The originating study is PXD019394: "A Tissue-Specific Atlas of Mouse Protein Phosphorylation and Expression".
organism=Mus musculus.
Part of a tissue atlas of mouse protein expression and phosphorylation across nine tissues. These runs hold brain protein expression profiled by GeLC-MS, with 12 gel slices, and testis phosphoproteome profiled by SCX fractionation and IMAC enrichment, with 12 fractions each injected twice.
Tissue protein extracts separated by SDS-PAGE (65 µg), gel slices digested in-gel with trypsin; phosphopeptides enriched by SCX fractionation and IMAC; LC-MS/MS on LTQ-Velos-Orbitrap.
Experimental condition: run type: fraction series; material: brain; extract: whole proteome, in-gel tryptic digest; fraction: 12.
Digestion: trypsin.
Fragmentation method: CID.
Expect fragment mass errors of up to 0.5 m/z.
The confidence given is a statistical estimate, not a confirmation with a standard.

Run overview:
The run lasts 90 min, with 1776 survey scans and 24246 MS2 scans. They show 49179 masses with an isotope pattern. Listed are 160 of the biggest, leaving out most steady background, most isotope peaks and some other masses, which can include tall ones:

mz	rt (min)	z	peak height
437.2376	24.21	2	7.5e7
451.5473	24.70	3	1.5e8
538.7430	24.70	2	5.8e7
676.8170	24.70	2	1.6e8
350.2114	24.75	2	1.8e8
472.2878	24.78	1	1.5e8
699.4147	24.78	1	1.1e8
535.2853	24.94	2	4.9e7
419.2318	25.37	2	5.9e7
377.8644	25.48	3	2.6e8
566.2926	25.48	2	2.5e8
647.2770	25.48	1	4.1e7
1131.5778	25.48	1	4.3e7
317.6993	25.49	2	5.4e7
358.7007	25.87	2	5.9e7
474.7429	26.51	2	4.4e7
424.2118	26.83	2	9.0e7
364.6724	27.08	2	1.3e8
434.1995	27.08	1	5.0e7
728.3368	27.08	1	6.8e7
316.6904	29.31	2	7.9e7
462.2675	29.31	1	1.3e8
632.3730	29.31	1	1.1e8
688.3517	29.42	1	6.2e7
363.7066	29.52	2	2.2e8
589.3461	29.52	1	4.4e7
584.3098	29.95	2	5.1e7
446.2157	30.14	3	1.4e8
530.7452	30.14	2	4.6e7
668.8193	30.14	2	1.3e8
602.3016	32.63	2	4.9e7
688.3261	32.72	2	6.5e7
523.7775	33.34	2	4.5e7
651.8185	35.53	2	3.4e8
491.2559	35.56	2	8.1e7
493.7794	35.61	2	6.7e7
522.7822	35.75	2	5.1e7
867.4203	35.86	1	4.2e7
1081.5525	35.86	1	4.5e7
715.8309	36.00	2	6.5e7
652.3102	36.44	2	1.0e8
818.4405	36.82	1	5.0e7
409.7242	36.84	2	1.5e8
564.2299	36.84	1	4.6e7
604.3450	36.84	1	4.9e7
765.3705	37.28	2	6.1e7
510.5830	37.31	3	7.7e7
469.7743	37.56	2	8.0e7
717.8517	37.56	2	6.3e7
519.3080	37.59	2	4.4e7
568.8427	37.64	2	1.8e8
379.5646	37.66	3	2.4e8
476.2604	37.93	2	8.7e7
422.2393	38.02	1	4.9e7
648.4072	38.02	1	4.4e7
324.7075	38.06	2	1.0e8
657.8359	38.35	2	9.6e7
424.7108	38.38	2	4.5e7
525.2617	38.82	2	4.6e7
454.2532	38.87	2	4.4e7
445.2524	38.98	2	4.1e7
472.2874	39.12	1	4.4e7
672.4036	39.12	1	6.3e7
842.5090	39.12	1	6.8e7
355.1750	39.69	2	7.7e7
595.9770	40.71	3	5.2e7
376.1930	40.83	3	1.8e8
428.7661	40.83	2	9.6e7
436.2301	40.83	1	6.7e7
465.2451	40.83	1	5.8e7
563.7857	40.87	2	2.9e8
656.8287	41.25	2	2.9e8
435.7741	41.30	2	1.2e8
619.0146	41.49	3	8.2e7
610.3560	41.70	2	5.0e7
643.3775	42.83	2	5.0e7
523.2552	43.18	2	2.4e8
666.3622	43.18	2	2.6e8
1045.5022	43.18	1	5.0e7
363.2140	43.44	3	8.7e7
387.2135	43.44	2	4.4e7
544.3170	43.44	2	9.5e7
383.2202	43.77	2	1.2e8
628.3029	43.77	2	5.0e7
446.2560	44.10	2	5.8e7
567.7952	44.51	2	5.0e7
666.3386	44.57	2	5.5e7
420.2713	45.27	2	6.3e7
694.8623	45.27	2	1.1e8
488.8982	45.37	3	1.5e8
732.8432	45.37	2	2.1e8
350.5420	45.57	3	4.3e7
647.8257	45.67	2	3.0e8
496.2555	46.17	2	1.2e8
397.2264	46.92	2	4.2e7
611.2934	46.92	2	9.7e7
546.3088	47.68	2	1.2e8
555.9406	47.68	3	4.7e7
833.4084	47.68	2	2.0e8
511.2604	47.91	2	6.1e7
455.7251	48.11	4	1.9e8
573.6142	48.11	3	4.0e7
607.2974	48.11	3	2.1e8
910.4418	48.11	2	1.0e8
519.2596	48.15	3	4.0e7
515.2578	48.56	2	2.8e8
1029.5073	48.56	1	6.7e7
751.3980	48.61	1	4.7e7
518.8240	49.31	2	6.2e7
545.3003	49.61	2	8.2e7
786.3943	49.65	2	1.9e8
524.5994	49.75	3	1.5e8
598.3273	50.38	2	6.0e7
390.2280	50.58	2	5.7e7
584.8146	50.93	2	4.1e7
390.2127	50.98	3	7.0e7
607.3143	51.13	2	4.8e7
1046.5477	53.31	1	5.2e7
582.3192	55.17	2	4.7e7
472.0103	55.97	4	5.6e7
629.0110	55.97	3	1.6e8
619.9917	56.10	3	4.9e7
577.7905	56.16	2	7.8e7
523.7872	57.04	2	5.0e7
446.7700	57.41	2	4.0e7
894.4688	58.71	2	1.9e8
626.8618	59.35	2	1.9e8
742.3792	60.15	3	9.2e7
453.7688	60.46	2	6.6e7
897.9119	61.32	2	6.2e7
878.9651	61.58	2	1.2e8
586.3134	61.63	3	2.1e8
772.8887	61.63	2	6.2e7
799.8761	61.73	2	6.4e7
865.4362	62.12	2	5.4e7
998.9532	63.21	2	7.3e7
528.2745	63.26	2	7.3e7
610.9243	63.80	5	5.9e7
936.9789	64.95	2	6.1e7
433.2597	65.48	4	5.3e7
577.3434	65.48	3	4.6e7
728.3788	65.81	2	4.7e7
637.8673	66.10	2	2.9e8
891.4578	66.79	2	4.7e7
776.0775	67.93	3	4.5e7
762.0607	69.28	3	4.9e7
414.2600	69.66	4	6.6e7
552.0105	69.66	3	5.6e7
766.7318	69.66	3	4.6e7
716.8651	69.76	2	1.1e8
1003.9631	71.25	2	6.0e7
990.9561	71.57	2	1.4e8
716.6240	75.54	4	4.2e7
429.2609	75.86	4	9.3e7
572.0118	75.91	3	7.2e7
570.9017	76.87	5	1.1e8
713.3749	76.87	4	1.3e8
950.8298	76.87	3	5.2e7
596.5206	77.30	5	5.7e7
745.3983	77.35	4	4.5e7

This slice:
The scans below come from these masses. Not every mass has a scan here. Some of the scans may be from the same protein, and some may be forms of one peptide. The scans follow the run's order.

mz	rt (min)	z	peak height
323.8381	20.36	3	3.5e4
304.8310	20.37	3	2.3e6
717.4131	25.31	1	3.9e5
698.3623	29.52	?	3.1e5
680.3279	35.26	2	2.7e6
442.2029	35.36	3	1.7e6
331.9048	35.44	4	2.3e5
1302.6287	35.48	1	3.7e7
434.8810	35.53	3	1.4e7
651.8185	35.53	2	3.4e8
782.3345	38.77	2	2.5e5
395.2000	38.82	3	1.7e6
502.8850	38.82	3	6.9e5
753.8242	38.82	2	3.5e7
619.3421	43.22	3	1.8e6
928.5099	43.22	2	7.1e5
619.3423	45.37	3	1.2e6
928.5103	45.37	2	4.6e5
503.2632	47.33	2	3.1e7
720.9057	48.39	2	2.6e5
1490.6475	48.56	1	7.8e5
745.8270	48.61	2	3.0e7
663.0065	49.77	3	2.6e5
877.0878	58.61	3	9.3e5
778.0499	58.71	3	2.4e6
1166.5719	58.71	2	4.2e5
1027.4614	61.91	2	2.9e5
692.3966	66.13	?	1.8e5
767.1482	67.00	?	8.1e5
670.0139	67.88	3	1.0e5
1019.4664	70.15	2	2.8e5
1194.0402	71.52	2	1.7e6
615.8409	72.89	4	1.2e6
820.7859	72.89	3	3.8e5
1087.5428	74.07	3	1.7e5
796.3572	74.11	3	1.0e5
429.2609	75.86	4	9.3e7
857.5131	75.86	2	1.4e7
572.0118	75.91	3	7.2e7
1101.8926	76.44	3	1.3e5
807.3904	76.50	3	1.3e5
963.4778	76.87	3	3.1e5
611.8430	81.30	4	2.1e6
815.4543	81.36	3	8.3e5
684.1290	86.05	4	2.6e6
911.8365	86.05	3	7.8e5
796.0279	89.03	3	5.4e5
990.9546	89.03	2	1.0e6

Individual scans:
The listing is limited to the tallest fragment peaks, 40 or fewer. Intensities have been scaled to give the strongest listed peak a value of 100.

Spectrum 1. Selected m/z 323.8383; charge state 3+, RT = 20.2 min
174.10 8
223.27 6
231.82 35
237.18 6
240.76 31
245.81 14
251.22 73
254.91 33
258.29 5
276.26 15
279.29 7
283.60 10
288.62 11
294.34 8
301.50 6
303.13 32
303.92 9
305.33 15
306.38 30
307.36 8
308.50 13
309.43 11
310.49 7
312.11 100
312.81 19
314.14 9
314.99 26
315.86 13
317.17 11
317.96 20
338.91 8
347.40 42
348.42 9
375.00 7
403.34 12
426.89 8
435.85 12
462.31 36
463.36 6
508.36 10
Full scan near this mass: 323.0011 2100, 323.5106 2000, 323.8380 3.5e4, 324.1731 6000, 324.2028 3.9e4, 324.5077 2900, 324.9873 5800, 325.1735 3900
Peak assignments:
231.82  y4^2+
254.91  b4^2+
258.29  y2-18
276.26  y2
294.34  b2
312.11  b5^2+
338.91  y6^2+ or b6-18^2+
347.40  y3
435.85  y7^2+
462.31  y4
463.36  y4 13C
508.36  b4
Top hit: VH[+57.0215]LTDAEK
Conf.: 45%
Also possible: [+57.0215]-VHLTDAEK, 5%
Protein: Hemoglobin subunit beta-1 (Hbb-b1, P02088) (or a close relative), if the peptide is right

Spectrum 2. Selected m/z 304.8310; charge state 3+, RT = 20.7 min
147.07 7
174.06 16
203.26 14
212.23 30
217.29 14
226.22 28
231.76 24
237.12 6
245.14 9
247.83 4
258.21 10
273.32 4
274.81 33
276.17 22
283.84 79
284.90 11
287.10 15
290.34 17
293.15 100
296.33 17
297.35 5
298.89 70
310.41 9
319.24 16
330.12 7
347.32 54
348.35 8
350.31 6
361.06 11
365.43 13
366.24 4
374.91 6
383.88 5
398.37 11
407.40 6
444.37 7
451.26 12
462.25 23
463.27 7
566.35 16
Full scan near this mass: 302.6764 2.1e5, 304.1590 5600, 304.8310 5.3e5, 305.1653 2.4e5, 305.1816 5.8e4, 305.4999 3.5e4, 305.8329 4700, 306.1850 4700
Peak assignments:
147.07  y1
217.29  b4-18^2+
226.22  b4^2+
231.76  y4^2+
237.12  b2
258.21  y2-18
274.81  b5-18^2+
276.17  y2
283.84  b5^2+
298.89  precursor-18^3+
310.41  b6-18^2+
319.24  b6^2+
347.32  y3
350.31  b3
383.88  b7^2+
398.37  y7-18^2+
407.40  y7^2+
451.26  b4
462.25  y4
463.27  y4 13C
566.35  b5
Top hit: VHLTDAEK
Conf.: 99%
Also possible: none
Protein: Hemoglobin subunit beta-1 (Hbb-b1, P02088) (or a close relative)

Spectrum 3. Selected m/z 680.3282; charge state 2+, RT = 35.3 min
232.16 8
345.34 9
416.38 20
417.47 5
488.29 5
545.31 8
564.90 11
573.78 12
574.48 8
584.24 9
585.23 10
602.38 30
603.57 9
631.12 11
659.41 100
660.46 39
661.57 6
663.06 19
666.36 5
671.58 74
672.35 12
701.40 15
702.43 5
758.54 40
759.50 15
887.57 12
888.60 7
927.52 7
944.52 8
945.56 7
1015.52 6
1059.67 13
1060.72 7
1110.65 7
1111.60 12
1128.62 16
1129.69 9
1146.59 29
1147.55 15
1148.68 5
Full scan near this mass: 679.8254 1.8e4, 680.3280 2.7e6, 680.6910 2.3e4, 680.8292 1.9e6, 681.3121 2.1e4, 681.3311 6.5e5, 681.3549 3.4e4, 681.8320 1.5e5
Peak assignments:
232.16  y2
345.34  y3
416.38  y4
417.47  y4 13C
545.31  y5
564.90  y11-18^2+
573.78  y11^2+
584.24  b5-18
585.23  b5-17
602.38  b5 or y6
631.12  y12^2+
659.41  y7
660.46  y7 13C
671.58  precursor-18^2+
701.40  b6
702.43  b6 13C
758.54  y8
759.50  y8 13C
887.57  y9
888.60  y9 13C
927.52  b9-17
944.52  b9
1015.52  b10
1059.67  y10
1060.72  y10 13C
1110.65  b11-18
1111.60  b11-17
1128.62  b11
1129.69  b11 13C
1146.59  y11
1147.55  y11 13C
Top hit: VNSD[+57.0215]EVGGEALGR
Conf.: 65%
Also possible: VNSDE[+57.0215]VGGEALGR, 10%
Protein: Hemoglobin subunit beta-1 (Hbb-b1, P02088) (or a close relative), if the peptide is right

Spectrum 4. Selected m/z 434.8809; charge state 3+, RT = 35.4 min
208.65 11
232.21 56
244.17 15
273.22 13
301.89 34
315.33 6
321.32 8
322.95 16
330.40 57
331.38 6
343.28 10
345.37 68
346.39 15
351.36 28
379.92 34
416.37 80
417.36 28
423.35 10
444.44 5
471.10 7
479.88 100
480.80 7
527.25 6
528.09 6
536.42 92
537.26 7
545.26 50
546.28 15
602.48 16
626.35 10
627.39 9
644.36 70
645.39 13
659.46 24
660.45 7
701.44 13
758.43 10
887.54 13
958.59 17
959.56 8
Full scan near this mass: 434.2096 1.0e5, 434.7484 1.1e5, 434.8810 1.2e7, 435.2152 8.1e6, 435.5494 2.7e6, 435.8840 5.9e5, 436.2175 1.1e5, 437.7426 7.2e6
Peak assignments:
208.65  y4^2+ or b4^2+
232.21  y2
273.22  a3 or y5^2+
301.89  y6^2+
321.32  y7-18^2+
322.95  b6^2+
330.40  y7^2+
345.37  y3
351.36  b7^2+
379.92  y8^2+ or b8^2+
416.37  y4
417.36  y4 13C
479.88  b10^2+
536.42  b11^2+
602.48  y6 or y12^2+
626.35  b6-18
644.36  b6
645.39  b6 13C
659.46  y7
660.45  y7 13C
701.44  b7
758.43  b8 or y8
887.54  y9 or b9
958.59  b10
959.56  b10 13C
Top hit: VNSDEVGGEALGR
Conf.: 99%
Also possible: none
Protein: Hemoglobin subunit beta-1 (Hbb-b1, P02088) (or a close relative)

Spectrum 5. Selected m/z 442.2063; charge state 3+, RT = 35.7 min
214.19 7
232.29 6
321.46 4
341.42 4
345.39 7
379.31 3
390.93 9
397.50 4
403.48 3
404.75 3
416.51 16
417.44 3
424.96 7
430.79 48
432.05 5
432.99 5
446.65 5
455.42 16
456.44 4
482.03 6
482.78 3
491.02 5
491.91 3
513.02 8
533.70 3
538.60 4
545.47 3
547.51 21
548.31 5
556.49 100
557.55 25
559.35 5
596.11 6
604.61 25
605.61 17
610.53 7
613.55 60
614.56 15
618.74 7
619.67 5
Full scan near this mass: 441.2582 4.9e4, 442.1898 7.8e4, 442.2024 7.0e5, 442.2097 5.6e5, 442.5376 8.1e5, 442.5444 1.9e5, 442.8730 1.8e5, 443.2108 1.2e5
Peak assignments:
232.29  y2
345.39  y3
390.93  b8^2+
416.51  y4 or b4
455.42  y9^2+ or b9^2+
513.02  y10^2+
545.47  y5
547.51  b11^2+ or y11-18^2+
556.49  y11^2+
604.61  y12-18^2+
613.55  y12^2+
Top hit: VNSDEVGGEALGR and a sodium ion in place of a proton (+21.982 Da), position not fixed by the fragments
Conf.: 90%
Also possible: none
Protein: Hemoglobin subunit beta-1 (Hbb-b1, P02088) (or a close relative)

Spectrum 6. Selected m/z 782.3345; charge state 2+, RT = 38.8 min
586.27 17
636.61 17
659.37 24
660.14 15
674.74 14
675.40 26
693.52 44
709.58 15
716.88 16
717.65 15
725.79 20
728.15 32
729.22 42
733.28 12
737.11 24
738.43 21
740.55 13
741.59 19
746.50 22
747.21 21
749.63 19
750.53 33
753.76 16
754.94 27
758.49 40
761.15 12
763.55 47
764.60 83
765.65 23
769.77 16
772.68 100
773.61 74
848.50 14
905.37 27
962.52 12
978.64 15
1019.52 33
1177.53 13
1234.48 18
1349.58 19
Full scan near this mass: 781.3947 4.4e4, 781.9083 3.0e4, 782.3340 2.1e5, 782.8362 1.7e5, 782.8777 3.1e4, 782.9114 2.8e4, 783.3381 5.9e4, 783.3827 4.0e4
Peak assignments:
586.27  y4
659.37  b6
675.40  y10^2+
725.79  y11^2+
758.49  y5
905.37  y6
1019.52  y7
1234.48  y9
1349.58  y10
Top hit: LTDSQNFD[+57.0215]EYM[+15.9949]K
Conf.: 85%
Also possible: none
Protein: Fatty acid-binding protein, brain (Fabp7, P51880)

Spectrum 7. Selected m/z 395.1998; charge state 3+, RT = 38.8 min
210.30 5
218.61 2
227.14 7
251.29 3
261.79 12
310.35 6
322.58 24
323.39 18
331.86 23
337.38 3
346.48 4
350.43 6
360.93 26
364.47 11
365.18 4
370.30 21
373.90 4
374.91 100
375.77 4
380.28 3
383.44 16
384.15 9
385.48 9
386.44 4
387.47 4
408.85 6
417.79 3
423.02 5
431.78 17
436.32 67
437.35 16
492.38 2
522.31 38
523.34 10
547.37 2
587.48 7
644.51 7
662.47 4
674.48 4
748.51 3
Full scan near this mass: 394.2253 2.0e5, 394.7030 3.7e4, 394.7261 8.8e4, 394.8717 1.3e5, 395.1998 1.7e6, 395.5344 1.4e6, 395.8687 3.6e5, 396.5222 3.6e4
Peak assignments:
251.29  b2
261.79  b4^2+
310.35  b5^2+
331.86  y5^2+
350.43  b3
374.91  b6^2+
417.79  y6^2+
431.78  b7^2+
436.32  y3
437.35  y3 13C
522.31  b4
523.34  b4 13C
662.47  y5
748.51  b6
Top hit: LHVD[+57.0215]PENFR
Conf.: 80%
Also possible: none
Protein: Hemoglobin subunit beta-1 (Hbb-b1, P02088) (or a close relative), if the peptide is right

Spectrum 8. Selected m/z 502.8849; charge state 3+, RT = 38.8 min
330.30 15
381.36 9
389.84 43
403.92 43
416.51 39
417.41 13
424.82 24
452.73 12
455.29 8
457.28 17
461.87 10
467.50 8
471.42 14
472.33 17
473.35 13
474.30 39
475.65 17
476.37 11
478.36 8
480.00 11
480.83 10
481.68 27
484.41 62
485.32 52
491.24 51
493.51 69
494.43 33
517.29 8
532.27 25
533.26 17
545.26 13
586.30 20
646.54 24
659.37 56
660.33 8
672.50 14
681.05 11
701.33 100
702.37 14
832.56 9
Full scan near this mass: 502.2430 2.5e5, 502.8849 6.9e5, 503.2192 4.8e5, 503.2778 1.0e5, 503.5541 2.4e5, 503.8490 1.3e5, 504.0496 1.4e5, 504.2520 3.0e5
Compared with scan 6, the neutral mass is about 57.02 Da lighter. The peaks in common include that scan's b6 and y4. Moved by the same mass: that scan's y5 to 701.33.
Peak assignments:
330.30  b3 or b6^2+
403.92  b7^2+
424.82  y6^2+
457.28  y3
481.68  y7^2+
545.26  b5
586.30  y4
659.37  b6
660.33  b6 13C
681.05  b11^2+
701.33  y5
702.37  y5 13C
Top hit: LTDSQNFDEYM[+15.9949]K
Conf.: 99%
Also possible: none
Protein: Fatty acid-binding protein, brain (Fabp7, P51880)

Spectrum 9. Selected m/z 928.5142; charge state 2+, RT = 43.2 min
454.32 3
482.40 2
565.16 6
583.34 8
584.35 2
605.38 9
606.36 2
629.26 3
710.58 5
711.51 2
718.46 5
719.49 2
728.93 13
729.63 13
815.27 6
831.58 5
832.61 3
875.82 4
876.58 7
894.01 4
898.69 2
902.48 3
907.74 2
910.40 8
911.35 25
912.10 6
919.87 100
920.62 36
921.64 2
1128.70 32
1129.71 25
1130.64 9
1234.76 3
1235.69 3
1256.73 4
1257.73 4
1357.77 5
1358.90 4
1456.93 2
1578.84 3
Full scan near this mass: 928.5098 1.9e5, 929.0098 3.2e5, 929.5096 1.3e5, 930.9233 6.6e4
Peak assignments:
482.40  b5-17
583.34  b6-17
584.35  b6-17 13C
605.38  y6
606.36  y6 13C
710.58  b7-18
718.46  y7
719.49  y7 13C
728.93  y14^2+
831.58  y8
832.61  y8 13C
919.87  precursor-18^2+
1128.70  y11
1129.71  y11 13C
1234.76  b12-17
1235.69  b12-17 13C
1256.73  y12
1257.73  y12 13C
1357.77  y13
1358.90  y13 13C
1456.93  y14
1578.84  b15-17
Top hit: QVGN[+0.9840]VTKPTVIISQEGGK
Conf.: 90%
Also possible: none
Protein: Fatty acid-binding protein, brain (Fabp7, P51880)

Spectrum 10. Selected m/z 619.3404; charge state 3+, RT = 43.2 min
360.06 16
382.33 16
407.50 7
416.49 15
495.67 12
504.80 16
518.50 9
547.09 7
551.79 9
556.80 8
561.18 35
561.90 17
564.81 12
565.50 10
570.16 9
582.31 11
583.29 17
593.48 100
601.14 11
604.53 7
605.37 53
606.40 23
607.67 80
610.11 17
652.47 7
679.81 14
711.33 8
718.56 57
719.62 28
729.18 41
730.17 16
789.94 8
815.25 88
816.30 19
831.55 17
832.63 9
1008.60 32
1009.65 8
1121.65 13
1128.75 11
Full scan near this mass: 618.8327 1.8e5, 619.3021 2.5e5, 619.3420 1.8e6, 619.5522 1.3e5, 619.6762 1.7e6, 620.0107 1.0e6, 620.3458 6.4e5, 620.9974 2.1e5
Same neutral mass as scan 9, in a different charge state and at about the same time. The peaks in common include scan 9's y6, y7, y8, y11 and y14^2+.
Peak assignments:
360.06  y7^2+
382.33  b4-18
416.49  y8^2+
518.50  y5
561.18  b11-18^2+
564.81  y11^2+
570.16  b11^2+
582.31  b6-18
583.29  b6-17
605.37  y6
606.40  y6 13C
679.81  y13^2+
711.33  b7-17
718.56  y7
719.62  y7 13C
729.18  y14^2+
815.25  y16^2+
831.55  y8
832.63  y8 13C
1128.75  y11
Top hit: QVGN[+0.9840]VTKPTVIISQEGGK
Conf.: 80%
Also possible: none
Protein: Fatty acid-binding protein, brain (Fabp7, P51880), if the peptide is right

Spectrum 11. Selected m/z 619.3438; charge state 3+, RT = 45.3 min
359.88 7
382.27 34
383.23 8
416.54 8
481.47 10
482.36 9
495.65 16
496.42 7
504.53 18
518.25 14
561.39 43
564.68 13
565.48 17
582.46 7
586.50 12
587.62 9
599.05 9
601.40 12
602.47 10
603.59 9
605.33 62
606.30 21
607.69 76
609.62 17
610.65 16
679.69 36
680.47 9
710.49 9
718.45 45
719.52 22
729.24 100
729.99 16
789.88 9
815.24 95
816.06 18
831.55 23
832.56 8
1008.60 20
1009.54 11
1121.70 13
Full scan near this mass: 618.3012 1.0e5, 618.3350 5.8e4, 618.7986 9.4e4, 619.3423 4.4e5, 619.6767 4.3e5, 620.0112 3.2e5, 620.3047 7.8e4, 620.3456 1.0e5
Same neutral mass as scan 9, in a different charge state, but 2 min later. The peaks in common include that scan's y6, y7, y8 and y14^2+.
Peak assignments:
359.88  y7^2+
382.27  b4-18
416.54  y8^2+
504.53  b10-18^2+
518.25  y5
564.68  y11^2+
582.46  b6-18
605.33  y6
606.30  y6 13C
679.69  y13^2+
710.49  b7-18
718.45  y7
719.52  y7 13C
729.24  y14^2+
815.24  y16^2+
831.55  y8
832.56  y8 13C
Top hit: QVGN[+0.9840]VTKPTVIISQEGGK
Conf.: 80%
Also possible: none
Protein: Fatty acid-binding protein, brain (Fabp7, P51880), if the peptide is right

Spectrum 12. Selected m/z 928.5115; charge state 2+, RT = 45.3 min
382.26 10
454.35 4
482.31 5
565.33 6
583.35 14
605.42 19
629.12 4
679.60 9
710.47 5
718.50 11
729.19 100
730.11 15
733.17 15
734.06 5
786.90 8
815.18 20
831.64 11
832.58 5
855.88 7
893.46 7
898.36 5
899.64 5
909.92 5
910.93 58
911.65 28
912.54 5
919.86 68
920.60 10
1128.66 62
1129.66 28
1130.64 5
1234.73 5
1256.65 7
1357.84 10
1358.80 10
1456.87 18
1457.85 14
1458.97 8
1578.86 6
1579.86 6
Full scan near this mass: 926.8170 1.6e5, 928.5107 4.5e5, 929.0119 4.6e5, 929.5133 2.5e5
The same precursor as scan 9, but 2 min later. Shared peaks include scan 9's y6, y7, y8, y11, y12, y13, y14 and y14^2+.
Peak assignments:
382.26  b4-18
482.31  b5-17
583.35  b6-17
605.42  y6
629.12  y12^2+
679.60  y13^2+
710.47  b7-18
718.50  y7
729.19  y14^2+
815.18  y16^2+
831.64  y8
832.58  y8 13C
919.86  precursor-18^2+
1128.66  y11
1129.66  y11 13C
1234.73  b12-17
1256.65  y12
1357.84  y13
1358.80  y13 13C
1456.87  y14
1457.85  y14 13C
1578.86  b15-17
1579.86  b15-17 13C
Top hit: QVGN[+0.9840]VTKPTVIISQEGGK
Conf.: 98%
Also possible: none
Protein: Fatty acid-binding protein, brain (Fabp7, P51880)

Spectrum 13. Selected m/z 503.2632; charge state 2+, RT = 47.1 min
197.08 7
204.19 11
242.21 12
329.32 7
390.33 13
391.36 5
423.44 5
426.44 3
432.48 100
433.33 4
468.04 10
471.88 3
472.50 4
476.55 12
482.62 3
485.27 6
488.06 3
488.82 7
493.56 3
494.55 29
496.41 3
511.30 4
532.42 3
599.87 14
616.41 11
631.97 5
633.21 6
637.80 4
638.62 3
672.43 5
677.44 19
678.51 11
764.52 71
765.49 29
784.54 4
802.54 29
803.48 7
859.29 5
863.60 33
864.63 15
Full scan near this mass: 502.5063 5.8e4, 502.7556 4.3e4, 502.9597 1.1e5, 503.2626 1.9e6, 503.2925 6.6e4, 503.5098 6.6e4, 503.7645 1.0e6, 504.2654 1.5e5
Peak assignments:
204.19  y2
242.21  b3
329.32  b4
390.33  y3
391.36  y3 13C
432.48  y7^2+
468.04  y8^2+
485.27  b5-18
494.55  precursor-18^2+
616.41  b6
677.44  y5
678.51  y5 13C
764.52  y6
765.49  y6 13C
784.54  b7-18
802.54  b7
803.48  b7 13C
863.60  y7
864.63  y7 13C
Top hit: AAVSC[+71.0371]LWGK
Conf.: 75%
Also possible: none
Protein: Hemoglobin subunit beta-1 (Hbb-b1, P02088) (or a close relative), if the peptide is right

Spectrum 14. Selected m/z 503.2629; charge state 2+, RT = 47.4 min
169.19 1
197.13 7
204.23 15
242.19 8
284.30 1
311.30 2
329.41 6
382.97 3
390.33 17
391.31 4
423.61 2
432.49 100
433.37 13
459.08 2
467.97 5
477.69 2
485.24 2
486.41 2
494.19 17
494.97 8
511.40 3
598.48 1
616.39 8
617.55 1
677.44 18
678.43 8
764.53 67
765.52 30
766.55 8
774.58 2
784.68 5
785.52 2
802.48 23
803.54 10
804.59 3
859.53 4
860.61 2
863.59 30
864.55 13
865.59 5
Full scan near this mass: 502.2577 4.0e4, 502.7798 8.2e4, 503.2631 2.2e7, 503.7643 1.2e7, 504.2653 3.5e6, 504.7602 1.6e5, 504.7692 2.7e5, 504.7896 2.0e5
Peak assignments:
204.23  y2
242.19  b3
311.30  b4-18
329.41  b4
382.97  y6^2+
390.33  y3
391.31  y3 13C
432.49  y7^2+
467.97  y8^2+
485.24  b5-18
494.19  precursor-18^2+
616.39  b6
617.55  b6 13C
677.44  y5
678.43  y5 13C
764.53  y6
765.52  y6 13C
802.48  b7
803.54  b7 13C
859.53  b8
860.61  b8 13C
863.59  y7
864.55  y7 13C
Top hit: AAVSC[+71.0371]LWGK
Conf.: 75%
Also possible: none
Protein: Hemoglobin subunit beta-1 (Hbb-b1, P02088) (or a close relative), if the peptide is right

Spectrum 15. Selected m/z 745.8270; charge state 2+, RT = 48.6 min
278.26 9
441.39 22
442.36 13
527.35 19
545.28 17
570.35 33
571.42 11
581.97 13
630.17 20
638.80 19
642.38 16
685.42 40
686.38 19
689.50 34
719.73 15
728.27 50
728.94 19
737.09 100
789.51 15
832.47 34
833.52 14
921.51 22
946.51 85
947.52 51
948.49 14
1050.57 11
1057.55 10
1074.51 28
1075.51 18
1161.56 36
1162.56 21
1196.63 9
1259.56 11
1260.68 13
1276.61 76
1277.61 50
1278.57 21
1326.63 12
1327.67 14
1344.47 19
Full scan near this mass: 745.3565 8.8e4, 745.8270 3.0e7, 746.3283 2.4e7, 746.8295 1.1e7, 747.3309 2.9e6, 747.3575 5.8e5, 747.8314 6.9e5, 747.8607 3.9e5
Compared with scan 8, this peptide measures about 15.99 Da lighter. The peaks in common include scan 8's b5. Moved by the same mass: that scan's y3 to 441.39, y4 to 570.35, y5 to 685.42.
Peak assignments:
278.26  y2
441.39  y3
527.35  b5-18
545.28  b5
570.35  y4
571.42  y4 13C
638.80  y10^2+
642.38  b6-17
685.42  y5
686.38  y5 13C
689.50  y11^2+
737.09  precursor-18^2+
789.51  b7-17
832.47  y6
833.52  y6 13C
921.51  b8
946.51  y7
947.52  y7 13C
1050.57  b9
1057.55  y8-17
1074.51  y8
1075.51  y8 13C
1161.56  y9
1162.56  y9 13C
1196.63  b10-17
1259.56  y10-17
1276.61  y10
1277.61  y10 13C
1326.63  b11-18
1327.67  b11-17
Top hit: LTDSQNFDEYMK
Conf.: 99%
Also possible: none
Protein: Fatty acid-binding protein, brain (Fabp7, P51880)

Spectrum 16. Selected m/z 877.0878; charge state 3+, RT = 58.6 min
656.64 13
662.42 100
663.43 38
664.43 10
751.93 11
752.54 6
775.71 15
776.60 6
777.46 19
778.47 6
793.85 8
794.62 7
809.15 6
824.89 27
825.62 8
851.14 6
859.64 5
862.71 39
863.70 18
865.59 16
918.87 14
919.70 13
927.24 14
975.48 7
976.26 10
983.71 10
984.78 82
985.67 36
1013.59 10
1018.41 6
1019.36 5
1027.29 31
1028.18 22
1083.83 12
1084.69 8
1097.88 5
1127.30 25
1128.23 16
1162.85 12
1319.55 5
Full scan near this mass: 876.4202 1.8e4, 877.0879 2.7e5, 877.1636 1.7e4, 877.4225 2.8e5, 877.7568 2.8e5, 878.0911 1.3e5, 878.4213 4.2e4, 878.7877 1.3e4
Peak assignments:
662.42  y5
663.43  y5 13C
752.54  b13^2+
775.71  y19^3+
777.46  y6
778.47  y6 13C
809.15  b14^2+
862.71  y13^2+
918.87  y14^2+ or b16-17^2+
927.24  b16^2+
983.71  y15^2+
984.78  b17^2+
1013.59  y8
1027.29  y16^2+
1083.83  y17^2+
1097.88  b19^2+
1127.30  y18^2+
1162.85  y19^2+
Top hit: GTFASLSELH[+57.0215]C[+57.0215]DKLHVDPENFR
Conf.: 25%
Also possible: GTFASLSELHC[+57.0215]D[+57.0215]KLHVDPENFR, 25%; GTFASLSELHC[+57.0215]DK[+57.0215]LHVDPENFR, 25%; GTFASLSELHC[+57.0215]DKLH[+57.0215]VDPENFR, 10%
Protein: Hemoglobin subunit beta-1 (Hbb-b1, P02088) (or a close relative)

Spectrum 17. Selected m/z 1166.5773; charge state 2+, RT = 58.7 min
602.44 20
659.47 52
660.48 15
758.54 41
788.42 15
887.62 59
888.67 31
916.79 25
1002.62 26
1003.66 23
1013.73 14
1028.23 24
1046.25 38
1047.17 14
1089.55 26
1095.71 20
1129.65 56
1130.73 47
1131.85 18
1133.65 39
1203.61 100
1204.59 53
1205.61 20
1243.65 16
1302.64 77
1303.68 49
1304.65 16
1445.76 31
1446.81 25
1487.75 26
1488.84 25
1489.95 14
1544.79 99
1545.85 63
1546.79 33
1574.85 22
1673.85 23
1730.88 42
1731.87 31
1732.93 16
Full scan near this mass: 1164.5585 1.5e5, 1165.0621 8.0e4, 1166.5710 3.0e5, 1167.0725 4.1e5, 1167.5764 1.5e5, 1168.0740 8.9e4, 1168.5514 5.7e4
Peak assignments:
602.44  y6 or b6
659.47  y7
660.48  y7 13C
758.54  y8
788.42  b7
887.62  y9
888.67  y9 13C
1002.62  y10 or a9
1046.25  y19^2+
1089.55  y11
1095.71  y20^2+
1129.65  b10
1130.73  b10 13C
1203.61  y12
1204.59  y12 13C
1243.65  b11
1302.64  y13
1303.68  y13 13C
1445.76  b13
1446.81  b13 13C
1487.75  y14
1488.84  y14 13C
1544.79  y15
1545.85  y15 13C
1574.85  b14
1673.85  b15
1730.88  y16
1731.87  y16 13C
Top hit: AAVSC[+57.0215]LWGK[+57.0215]VNSDEVGGEALGR
Conf.: 90%
Also possible: none
Protein: Hemoglobin subunit beta-1 (Hbb-b1, P02088) (or a close relative)

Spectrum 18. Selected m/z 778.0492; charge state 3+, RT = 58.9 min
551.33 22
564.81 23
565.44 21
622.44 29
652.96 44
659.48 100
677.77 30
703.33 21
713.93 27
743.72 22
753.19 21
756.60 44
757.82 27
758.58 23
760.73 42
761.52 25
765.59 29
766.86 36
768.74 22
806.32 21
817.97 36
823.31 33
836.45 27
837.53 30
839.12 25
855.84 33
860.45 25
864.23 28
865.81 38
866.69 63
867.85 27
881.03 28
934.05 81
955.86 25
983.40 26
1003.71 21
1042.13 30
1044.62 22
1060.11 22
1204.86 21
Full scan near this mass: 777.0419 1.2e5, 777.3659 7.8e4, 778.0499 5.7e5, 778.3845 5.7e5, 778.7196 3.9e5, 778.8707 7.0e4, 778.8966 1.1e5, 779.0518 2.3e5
Peak assignments:
565.44  b10^2+
622.44  b11^2+
659.48  y7
837.53  b15^2+
865.81  y16^2+ or b16^2+
1042.13  b20-18^2+
Top hit: AAVSC[+57.0215]LWGK[+57.0215]VNSDEVGGEALGR
Conf.: 10%
Also possible: AAVSC[+57.0215]LWGKVNSD[+57.0215]EVGGEALGR, 10%; AAVSC[+57.0215]LWGKVNSDE[+57.0215]VGGEALGR, 10%; [+57.0215]-AAVSC[+57.0215]LWGKVNSDEVGGEALGR, 5%
Protein: Hemoglobin subunit beta-1 (Hbb-b1, P02088) (or a close relative), if the peptide is right

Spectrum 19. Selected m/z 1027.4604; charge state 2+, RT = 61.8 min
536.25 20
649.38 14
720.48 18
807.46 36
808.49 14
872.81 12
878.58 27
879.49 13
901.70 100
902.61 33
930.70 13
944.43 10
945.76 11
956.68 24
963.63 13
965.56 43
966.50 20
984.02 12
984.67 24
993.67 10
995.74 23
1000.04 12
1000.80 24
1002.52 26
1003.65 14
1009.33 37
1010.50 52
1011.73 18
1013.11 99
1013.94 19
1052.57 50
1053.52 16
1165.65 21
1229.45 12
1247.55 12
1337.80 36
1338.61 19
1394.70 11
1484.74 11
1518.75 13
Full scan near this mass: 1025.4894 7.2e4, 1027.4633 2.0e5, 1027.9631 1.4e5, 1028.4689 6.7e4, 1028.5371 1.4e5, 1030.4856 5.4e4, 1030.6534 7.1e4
Peak assignments:
536.25  y5
649.38  y6
720.48  y7
807.46  y8
808.49  y8 13C
878.58  y9
879.49  y9 13C
965.56  y10
966.50  y10 13C
1002.52  b8
1003.65  b8 13C
1052.57  y11
1053.52  y11 13C
1165.65  y12
1247.55  b11
1337.80  y14
1338.61  y14 13C
1484.74  y15
1518.75  b14
Top hit: YFD[+57.0215]SFGDLSSASAIM[+15.9949]GNAK
Conf.: 55%
Also possible: YFDSFGD[+57.0215]LSSASAIM[+15.9949]GNAK, 10%
Protein: Hemoglobin subunit beta-1 (Hbb-b1, P02088) (or a close relative), if the peptide is right

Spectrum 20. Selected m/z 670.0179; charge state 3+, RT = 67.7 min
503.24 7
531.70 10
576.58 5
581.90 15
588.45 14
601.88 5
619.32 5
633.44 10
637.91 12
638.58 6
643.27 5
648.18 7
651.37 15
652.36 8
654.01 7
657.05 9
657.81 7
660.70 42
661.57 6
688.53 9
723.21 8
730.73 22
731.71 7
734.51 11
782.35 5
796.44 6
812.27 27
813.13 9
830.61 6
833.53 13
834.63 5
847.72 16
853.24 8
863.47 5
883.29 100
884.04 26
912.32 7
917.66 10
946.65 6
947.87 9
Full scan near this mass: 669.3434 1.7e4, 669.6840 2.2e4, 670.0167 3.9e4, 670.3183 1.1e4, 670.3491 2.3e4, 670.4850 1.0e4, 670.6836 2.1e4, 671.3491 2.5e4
Peak assignments:
588.45  b11^2+
633.44  y5
637.91  b12^2+
688.53  b13^2+
723.21  b14-18^2+
734.51  y6
796.44  b15^2+
833.53  y7
834.63  y7 13C
853.24  b16^2+
863.47  b8
917.66  b17^2+ or y17^2+
946.65  y8
Top hit: C[+71.0371]HAPLAQAQALVTSELER
Conf.: 65%
Also possible: none
Protein: Protein FAM136A (Fam136a, Q9CR98), if the peptide is right

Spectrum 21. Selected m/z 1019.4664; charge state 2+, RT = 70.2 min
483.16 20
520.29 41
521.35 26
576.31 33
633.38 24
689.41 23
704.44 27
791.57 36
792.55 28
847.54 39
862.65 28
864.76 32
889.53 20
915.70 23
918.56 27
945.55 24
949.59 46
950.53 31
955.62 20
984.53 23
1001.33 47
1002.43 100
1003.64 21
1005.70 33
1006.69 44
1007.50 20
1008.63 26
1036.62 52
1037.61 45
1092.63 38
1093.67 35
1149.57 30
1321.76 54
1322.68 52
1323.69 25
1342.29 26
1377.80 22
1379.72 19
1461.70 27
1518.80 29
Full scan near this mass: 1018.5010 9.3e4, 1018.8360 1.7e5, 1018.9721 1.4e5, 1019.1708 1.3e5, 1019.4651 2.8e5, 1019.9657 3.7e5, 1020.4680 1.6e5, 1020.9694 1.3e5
Peak assignments:
483.16  b3
520.29  y5
633.38  y6
689.41  a5
704.44  y7
791.57  y8
862.65  y9
864.76  y17^2+
889.53  b7
949.59  y10
950.53  y10 13C
984.53  b8-18
1002.43  b8
1036.62  y11
1149.57  y12
1321.76  y14
1322.68  y14 13C
1518.80  b14
Top hit: YFD[+57.0215]SFGDLSSASAIMGNAK
Conf.: 40%
Also possible: [+57.0215]-YFDSFGDLSSASAIMGNAK, 30%
Protein: Hemoglobin subunit beta-1 (Hbb-b1, P02088) (or a close relative), if the peptide is right

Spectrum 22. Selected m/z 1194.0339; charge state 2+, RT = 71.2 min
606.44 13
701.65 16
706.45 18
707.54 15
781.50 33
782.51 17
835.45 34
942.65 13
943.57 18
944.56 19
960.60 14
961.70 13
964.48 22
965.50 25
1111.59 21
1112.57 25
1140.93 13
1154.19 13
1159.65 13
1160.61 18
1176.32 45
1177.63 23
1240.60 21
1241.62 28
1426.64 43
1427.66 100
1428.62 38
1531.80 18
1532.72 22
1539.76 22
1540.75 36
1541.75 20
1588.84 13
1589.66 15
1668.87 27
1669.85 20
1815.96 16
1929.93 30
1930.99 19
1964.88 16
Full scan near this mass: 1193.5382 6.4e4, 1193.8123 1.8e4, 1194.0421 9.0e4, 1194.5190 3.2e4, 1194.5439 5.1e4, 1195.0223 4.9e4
Peak assignments:
706.45  y6
835.45  y7
943.57  b8-18
944.56  b8-17
964.48  y8
965.50  y16^2+
1111.59  y9
1240.60  y10
1426.64  y12
1539.76  y13
1668.87  y14
1669.85  y14 13C
1815.96  y15
1929.93  y16
1930.99  y16 13C
1964.88  b17-18
Top hit: NTEINFQ[+0.9840]LGEEFEETSIDDR
Conf.: 70%
Also possible: NTEIN[+0.9840]FQLGEEFEETSIDDR, 10%
Protein: Fatty acid-binding protein, brain (Fabp7, P51880), if the peptide is right

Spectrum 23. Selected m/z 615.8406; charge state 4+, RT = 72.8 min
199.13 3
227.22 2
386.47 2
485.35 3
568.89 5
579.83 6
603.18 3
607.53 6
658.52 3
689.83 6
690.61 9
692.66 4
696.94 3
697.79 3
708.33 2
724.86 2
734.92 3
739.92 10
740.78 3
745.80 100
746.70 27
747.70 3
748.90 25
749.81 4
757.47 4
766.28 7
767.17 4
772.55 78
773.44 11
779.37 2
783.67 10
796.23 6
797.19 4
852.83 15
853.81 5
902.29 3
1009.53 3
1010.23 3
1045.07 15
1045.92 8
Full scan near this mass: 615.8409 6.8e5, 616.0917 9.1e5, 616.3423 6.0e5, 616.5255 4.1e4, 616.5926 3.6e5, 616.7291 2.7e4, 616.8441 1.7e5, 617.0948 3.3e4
Peak assignments:
199.13  a2
227.22  b2
658.52  b6
689.83  y13^2+
745.80  y21^3+
748.90  b21^3+
757.47  b7
772.55  b22^3+
783.67  b15-18^2+
796.23  y15^2+
852.83  y16^2+
902.29  y17^2+
Top hit: LLGNM[+15.9949]IVIVLGHHLGKDFTPAAQ
Conf.: 90%
Also possible: none
Protein: Hemoglobin subunit beta-1 (Hbb-b1, P02088) (or a close relative)

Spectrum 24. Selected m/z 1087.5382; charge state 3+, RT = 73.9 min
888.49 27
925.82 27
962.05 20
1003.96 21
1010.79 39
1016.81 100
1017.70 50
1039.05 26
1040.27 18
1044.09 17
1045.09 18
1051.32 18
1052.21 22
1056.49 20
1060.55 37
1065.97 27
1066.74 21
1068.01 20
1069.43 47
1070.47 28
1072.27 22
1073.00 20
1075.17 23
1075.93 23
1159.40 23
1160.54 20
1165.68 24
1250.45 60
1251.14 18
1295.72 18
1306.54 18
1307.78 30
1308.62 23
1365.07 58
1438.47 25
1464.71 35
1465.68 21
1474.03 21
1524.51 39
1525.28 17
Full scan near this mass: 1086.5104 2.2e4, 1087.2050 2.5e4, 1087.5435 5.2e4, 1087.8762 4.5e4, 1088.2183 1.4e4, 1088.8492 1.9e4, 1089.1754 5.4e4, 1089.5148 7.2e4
Peak assignments:
888.49  y7
1010.79  y18^2+
1016.81  y27^3+
1039.05  b28^3+
1159.40  y10
1160.54  y10 13C
1250.45  y22^2+
1306.54  y11
1365.07  y24^2+
1464.71  y13
1465.68  y13 13C
1524.51  y27^2+
Top hit: VITAFNDDLNHLDSLKGTFASLSELHC[+57.0215]DK
Conf.: 90%
Also possible: none
Protein: a variant or close relative of Hemoglobin subunit beta-1 (Hbb-b1, P02088)

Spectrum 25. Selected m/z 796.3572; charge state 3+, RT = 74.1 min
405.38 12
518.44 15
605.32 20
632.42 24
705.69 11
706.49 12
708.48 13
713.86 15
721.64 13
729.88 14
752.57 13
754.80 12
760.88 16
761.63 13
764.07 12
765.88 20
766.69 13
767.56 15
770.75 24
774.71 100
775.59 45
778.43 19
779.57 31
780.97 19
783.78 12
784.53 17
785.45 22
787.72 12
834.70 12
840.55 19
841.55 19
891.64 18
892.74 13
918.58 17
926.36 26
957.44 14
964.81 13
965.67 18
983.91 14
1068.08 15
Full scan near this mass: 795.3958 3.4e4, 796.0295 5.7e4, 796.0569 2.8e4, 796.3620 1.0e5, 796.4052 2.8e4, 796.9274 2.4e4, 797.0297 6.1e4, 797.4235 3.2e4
Peak assignments:
518.44  y4
605.32  y5
706.49  y6
713.86  y12^2+
770.75  y13^2+
834.70  y14^2+
Top hit: N[+0.9840]TEINFQLGEEFEETSIDDR
Conf.: 35%
Also possible: NTEIN[+0.9840]FQLGEEFEETSIDDR, 30%; NTEINFQ[+0.9840]LGEEFEETSIDDR, 15%; NTEINFQLGEEFEETSIDDR via the M+1 peak, 10%
Protein: Fatty acid-binding protein, brain (Fabp7, P51880)

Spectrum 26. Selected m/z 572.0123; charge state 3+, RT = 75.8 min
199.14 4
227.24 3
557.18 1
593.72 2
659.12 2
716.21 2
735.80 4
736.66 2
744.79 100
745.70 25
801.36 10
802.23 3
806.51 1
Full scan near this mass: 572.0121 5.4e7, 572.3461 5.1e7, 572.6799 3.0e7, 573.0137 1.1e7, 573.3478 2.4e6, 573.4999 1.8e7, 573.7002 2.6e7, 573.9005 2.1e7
Peak assignments:
199.14  a2
227.24  b2
716.21  y13^2+
744.79  y14^2+
801.36  y15^2+
Top hit: LLGNMIVIVLGHHLGK
Conf.: 90%
Also possible: none
Protein: Hemoglobin subunit beta-1 (Hbb-b1, P02088) (or a close relative)

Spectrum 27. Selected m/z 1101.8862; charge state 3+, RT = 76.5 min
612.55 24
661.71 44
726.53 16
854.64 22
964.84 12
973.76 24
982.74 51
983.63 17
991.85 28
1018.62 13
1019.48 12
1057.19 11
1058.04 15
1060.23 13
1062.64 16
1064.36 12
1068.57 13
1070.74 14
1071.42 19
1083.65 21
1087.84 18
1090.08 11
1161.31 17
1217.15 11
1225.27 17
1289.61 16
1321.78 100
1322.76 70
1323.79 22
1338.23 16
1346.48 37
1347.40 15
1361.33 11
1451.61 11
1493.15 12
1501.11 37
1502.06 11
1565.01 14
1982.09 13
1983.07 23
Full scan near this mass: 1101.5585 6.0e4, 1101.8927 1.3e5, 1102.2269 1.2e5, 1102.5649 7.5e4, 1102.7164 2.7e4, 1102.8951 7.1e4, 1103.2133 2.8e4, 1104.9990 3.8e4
Peak assignments:
612.55  y5
661.71  y11^2+
726.53  y6
854.64  y7
982.74  y8
983.63  y8 13C
1289.61  b23^2+
1321.78  y11
1322.76  y11 13C
1346.48  b24^2+
1501.11  b27^2+
1983.07  b18
Top hit: KLDLDN[+0.9840]SGSLSVEEFM[+15.9949]SLPELQQNPLVQR
Conf.: 65%
Also possible: KLDLDNSGSLSVEEFM[+15.9949]SLPELQ[+0.9840]QNPLVQR, 10%
Protein: Calcineurin subunit B type 1 (Ppp3r1, Q63810), if the peptide is right

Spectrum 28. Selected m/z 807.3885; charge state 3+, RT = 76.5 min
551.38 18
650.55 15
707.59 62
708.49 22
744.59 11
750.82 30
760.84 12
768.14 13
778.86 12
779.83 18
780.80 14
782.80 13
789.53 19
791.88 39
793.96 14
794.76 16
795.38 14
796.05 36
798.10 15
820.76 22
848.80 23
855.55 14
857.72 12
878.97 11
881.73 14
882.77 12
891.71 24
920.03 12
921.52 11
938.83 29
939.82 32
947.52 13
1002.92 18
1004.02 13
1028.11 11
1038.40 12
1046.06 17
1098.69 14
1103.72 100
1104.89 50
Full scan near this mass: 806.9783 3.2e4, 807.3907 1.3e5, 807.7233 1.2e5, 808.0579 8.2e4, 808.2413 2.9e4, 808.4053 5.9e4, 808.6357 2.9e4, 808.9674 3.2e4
Peak assignments:
551.38  y5
650.55  y6
707.59  y7
708.49  y7 13C
750.82  y13^2+
789.53  b7-17
820.76  y8
857.72  b14^2+
881.73  y15^2+
891.71  y9
921.52  b8
938.83  y16^2+
1002.92  y17^2+
1103.72  y19^2+
Top hit: LTDSQNFDE[+57.0215]YMKALGVGFATR
Conf.: 35%
Also possible: LTDSQNFDEYMK[+57.0215]ALGVGFATR, 20%; LTDSQNFD[+57.0215]EYMKALGVGFATR, 10%; LTDSQNFDEYM[+57.0215]KALGVGFATR, 5%
Protein: Fatty acid-binding protein, brain (Fabp7, P51880), if the peptide is right

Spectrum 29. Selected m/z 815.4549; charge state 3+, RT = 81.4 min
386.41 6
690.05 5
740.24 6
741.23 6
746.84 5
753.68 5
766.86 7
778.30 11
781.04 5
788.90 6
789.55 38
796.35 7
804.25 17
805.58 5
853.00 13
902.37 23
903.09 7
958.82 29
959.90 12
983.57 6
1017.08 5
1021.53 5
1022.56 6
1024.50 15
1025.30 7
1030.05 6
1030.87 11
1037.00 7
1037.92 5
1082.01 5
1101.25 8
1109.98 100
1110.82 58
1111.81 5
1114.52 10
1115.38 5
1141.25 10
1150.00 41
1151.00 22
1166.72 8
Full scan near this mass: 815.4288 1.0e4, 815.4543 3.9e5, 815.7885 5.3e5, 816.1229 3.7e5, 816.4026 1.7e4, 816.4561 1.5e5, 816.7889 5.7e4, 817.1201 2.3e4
Compared with scan 23, the neutral mass is about 15.99 Da lighter. Recurring here: that scan's y13^2+ and y17^2+. Moved by the same mass, divided by the ion's charge: scan 23's y21^3+ to 740.24.
Peak assignments:
690.05  y13^2+
740.24  y21^3+
902.37  y17^2+
958.82  y18^2+
1024.50  y19^2+
1030.05  b19^2+
1109.98  y21^2+
1114.52  b21^2+
1150.00  b22^2+
Top hit: LLGNMIVIVLGHHLGKDFTPAAQ
Conf.: 99%
Also possible: none
Protein: Hemoglobin subunit beta-1 (Hbb-b1, P02088) (or a close relative)

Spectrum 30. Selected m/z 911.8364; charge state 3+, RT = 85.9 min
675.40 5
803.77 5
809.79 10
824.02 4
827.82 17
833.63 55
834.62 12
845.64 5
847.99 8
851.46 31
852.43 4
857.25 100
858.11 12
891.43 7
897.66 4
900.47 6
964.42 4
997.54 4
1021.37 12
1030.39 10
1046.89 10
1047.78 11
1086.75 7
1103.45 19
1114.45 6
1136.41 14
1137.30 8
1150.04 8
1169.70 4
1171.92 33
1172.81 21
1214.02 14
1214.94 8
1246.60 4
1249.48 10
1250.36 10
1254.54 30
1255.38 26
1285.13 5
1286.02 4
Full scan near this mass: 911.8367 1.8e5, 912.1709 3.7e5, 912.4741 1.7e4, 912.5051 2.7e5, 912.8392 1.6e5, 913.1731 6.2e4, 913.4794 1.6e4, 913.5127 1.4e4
Compared with scan 29, this peptide measures about 289.14 Da heavier. The peaks in common include scan 29's b19^2+ and b21^2+. Moved by the same mass, divided by the ion's charge: scan 29's y17^2+ to 1046.89 (y20^2+ here), y18^2+ to 1103.45 (y21^2+ here), y21^2+ to 1254.54 (y24^2+ here).
Peak assignments:
675.40  y7
809.79  b23^3+
857.25  b25^3+
1021.37  y10-17 or b19-18^2+
1030.39  b19^2+
1046.89  y20^2+
1103.45  y21^2+
1114.45  b21^2+
1214.02  b23^2+
1249.48  b24^2+
1254.54  y24^2+
Top hit: LLGNMIVIVLGHHLGKDFTPAAQAAF
Conf.: 85%
Also possible: none
Protein: Hemoglobin subunit beta-1 (Hbb-b1, P02088) (or a close relative)

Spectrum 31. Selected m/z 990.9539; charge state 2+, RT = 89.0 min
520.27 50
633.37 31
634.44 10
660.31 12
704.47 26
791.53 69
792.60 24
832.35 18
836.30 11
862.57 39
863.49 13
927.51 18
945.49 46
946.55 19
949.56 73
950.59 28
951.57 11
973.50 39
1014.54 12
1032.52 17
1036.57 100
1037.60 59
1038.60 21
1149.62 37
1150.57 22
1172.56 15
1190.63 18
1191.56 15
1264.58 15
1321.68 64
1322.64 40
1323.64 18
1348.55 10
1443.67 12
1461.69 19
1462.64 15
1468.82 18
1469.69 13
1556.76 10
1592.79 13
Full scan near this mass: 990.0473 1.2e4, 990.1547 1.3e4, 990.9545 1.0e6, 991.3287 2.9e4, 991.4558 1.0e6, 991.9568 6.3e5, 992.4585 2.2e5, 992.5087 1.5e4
Peak assignments:
520.27  y5
633.37  y6
634.44  y6 13C
660.31  b5
704.47  y7
791.53  y8
792.60  y8 13C
832.35  b7
836.30  y17^2+
862.57  y9
863.49  y9 13C
927.51  b8-18
945.49  b8
946.55  b8 13C
949.56  y10
950.59  y10 13C
1014.54  b9-18
1032.52  b9
1036.57  y11
1037.60  y11 13C
1149.62  y12
1150.57  y12 13C
1172.56  b11-18
1190.63  b11
1191.56  b11 13C
1264.58  y13
1321.68  y14
1322.64  y14 13C
1348.55  b13
1443.67  b14-18
1461.69  b14
1462.64  b14 13C
1468.82  y15
1469.69  y15 13C
1592.79  b15
Top hit: YFDSFGDLSSASAIMGNAK
Conf.: 99%
Also possible: none
Protein: Hemoglobin subunit beta-1 (Hbb-b1, P02088) (or a close relative)

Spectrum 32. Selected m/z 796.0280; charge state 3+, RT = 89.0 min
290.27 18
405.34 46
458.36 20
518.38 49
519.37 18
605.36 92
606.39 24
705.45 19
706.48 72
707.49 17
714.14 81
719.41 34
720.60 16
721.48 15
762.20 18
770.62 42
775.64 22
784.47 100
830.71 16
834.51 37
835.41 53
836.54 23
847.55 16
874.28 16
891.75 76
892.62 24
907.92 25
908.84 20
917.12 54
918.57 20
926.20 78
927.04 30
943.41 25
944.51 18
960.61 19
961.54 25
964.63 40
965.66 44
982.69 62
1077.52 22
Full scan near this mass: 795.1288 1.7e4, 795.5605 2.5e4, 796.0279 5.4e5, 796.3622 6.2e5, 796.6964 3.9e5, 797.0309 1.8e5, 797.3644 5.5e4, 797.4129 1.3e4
Peak assignments:
290.27  y2
405.34  y3
458.36  b4
518.38  y4
519.37  y4 13C
605.36  y5
606.39  y5 13C
706.48  y6
707.49  y6 13C
714.14  y12^2+
719.41  b6
720.60  b6 13C
770.62  y13^2+
834.51  y14^2+
835.41  y7
836.54  y7 13C
847.55  b7
891.75  b15^2+
907.92  y15^2+
926.20  b16-18^2+
960.61  b8
964.63  y8
982.69  b17-18^2+
Top hit: NTEINFQLGEEFEETSIDDR
Conf.: 99%
Also possible: none
Protein: Fatty acid-binding protein, brain (Fabp7, P51880)

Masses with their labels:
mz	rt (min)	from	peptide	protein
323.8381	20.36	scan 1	VH[+57.0215]LTDAEK (only a guess)	Hbb-b1 (or a close relative), if the peptide is right
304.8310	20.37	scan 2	VHLTDAEK	Hbb-b1 (or a close relative)
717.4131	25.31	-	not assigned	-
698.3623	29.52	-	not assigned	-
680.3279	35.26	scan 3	VNSD[+57.0215]EVGGEALGR (uncertain)	Hbb-b1 (or a close relative), if the peptide is right
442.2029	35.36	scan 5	VNSDEVGGEALGR, carrying a sodium ion in place of a proton (+21.982 Da) at an undetermined site	Hbb-b1 (or a close relative)
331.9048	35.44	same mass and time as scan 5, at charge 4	VNSDEVGGEALGR and a sodium ion in place of a proton (+21.982 Da), position not fixed by the fragments	Hbb-b1 (or a close relative)
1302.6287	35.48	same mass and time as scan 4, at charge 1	VNSDEVGGEALGR	Hbb-b1 (or a close relative)
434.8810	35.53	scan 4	VNSDEVGGEALGR	Hbb-b1 (or a close relative)
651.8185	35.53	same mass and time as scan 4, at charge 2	VNSDEVGGEALGR	Hbb-b1 (or a close relative)
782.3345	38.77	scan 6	LTDSQNFD[+57.0215]EYM[+15.9949]K	Fabp7
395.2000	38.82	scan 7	LHVD[+57.0215]PENFR (uncertain)	Hbb-b1 (or a close relative), if the peptide is right
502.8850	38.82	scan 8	LTDSQNFDEYM[+15.9949]K	Fabp7
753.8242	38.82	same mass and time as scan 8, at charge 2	LTDSQNFDEYM[+15.9949]K	Fabp7
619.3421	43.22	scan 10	QVGN[+0.9840]VTKPTVIISQEGGK (uncertain)	Fabp7, if the peptide is right
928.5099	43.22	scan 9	QVGN[+0.9840]VTKPTVIISQEGGK	Fabp7
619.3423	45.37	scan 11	QVGN[+0.9840]VTKPTVIISQEGGK (uncertain)	Fabp7, if the peptide is right
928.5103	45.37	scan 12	QVGN[+0.9840]VTKPTVIISQEGGK	Fabp7
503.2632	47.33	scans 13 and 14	AAVSC[+71.0371]LWGK (uncertain)	Hbb-b1 (or a close relative), if the peptide is right
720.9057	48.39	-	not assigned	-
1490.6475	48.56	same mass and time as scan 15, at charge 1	LTDSQNFDEYMK	Fabp7
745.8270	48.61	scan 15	LTDSQNFDEYMK	Fabp7
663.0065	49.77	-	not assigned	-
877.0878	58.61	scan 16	GTFASLSELH[+57.0215]C[+57.0215]DKLHVDPENFR (site uncertain)	Hbb-b1 (or a close relative)
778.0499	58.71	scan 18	AAVSC[+57.0215]LWGK[+57.0215]VNSDEVGGEALGR (only a guess)	Hbb-b1 (or a close relative), if the peptide is right
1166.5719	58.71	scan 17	AAVSC[+57.0215]LWGK[+57.0215]VNSDEVGGEALGR	Hbb-b1 (or a close relative)
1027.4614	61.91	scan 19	YFD[+57.0215]SFGDLSSASAIM[+15.9949]GNAK (uncertain)	Hbb-b1 (or a close relative), if the peptide is right
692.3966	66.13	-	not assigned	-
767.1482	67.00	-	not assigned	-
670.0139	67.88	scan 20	C[+71.0371]HAPLAQAQALVTSELER (uncertain)	Fam136a, if the peptide is right
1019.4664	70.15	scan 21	YFD[+57.0215]SFGDLSSASAIMGNAK (only a guess)	Hbb-b1 (or a close relative), if the peptide is right
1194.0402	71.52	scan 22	NTEINFQ[+0.9840]LGEEFEETSIDDR (uncertain)	Fabp7, if the peptide is right
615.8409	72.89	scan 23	LLGNM[+15.9949]IVIVLGHHLGKDFTPAAQ	Hbb-b1 (or a close relative)
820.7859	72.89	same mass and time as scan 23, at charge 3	LLGNM[+15.9949]IVIVLGHHLGKDFTPAAQ	Hbb-b1 (or a close relative)
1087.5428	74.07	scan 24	VITAFNDDLNHLDSLKGTFASLSELHC[+57.0215]DK	a variant or close relative of Hbb-b1
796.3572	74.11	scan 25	N[+0.9840]TEINFQLGEEFEETSIDDR (modification uncertain)	Fabp7
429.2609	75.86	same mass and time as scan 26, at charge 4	LLGNMIVIVLGHHLGK	Hbb-b1 (or a close relative)
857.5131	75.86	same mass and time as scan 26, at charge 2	LLGNMIVIVLGHHLGK	Hbb-b1 (or a close relative)
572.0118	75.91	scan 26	LLGNMIVIVLGHHLGK	Hbb-b1 (or a close relative)
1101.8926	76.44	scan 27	KLDLDN[+0.9840]SGSLSVEEFM[+15.9949]SLPELQQNPLVQR (uncertain)	Ppp3r1, if the peptide is right
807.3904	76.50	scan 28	LTDSQNFDE[+57.0215]YMKALGVGFATR (only a guess)	Fabp7, if the peptide is right
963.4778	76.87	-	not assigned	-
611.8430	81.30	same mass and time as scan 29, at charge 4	LLGNMIVIVLGHHLGKDFTPAAQ	Hbb-b1 (or a close relative)
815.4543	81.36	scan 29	LLGNMIVIVLGHHLGKDFTPAAQ	Hbb-b1 (or a close relative)
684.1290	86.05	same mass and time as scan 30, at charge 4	LLGNMIVIVLGHHLGKDFTPAAQAAF	Hbb-b1 (or a close relative)
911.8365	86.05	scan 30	LLGNMIVIVLGHHLGKDFTPAAQAAF	Hbb-b1 (or a close relative)
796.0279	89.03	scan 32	NTEINFQLGEEFEETSIDDR	Fabp7
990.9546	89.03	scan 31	YFDSFGDLSSASAIMGNAK	Hbb-b1 (or a close relative)

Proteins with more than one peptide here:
- Scans 2, 4, 5, 16, 17, 23, 24, 26, 29, 30 and 31: 9 peptides of Hemoglobin subunit beta-1 (Hbb-b1, P02088) or of its close relatives. Scans 1, 3, 7, 13, 14, 18, 19 and 21 may belong here too.
- Scans 6, 8, 9, 12, 15, 25 and 32: 3 peptides of Fatty acid-binding protein, brain (Fabp7, P51880). These scans cover residues 11-22, 32-49 and 60-79 of its 132 residues. Scans 10, 11, 22 and 28 may belong here too.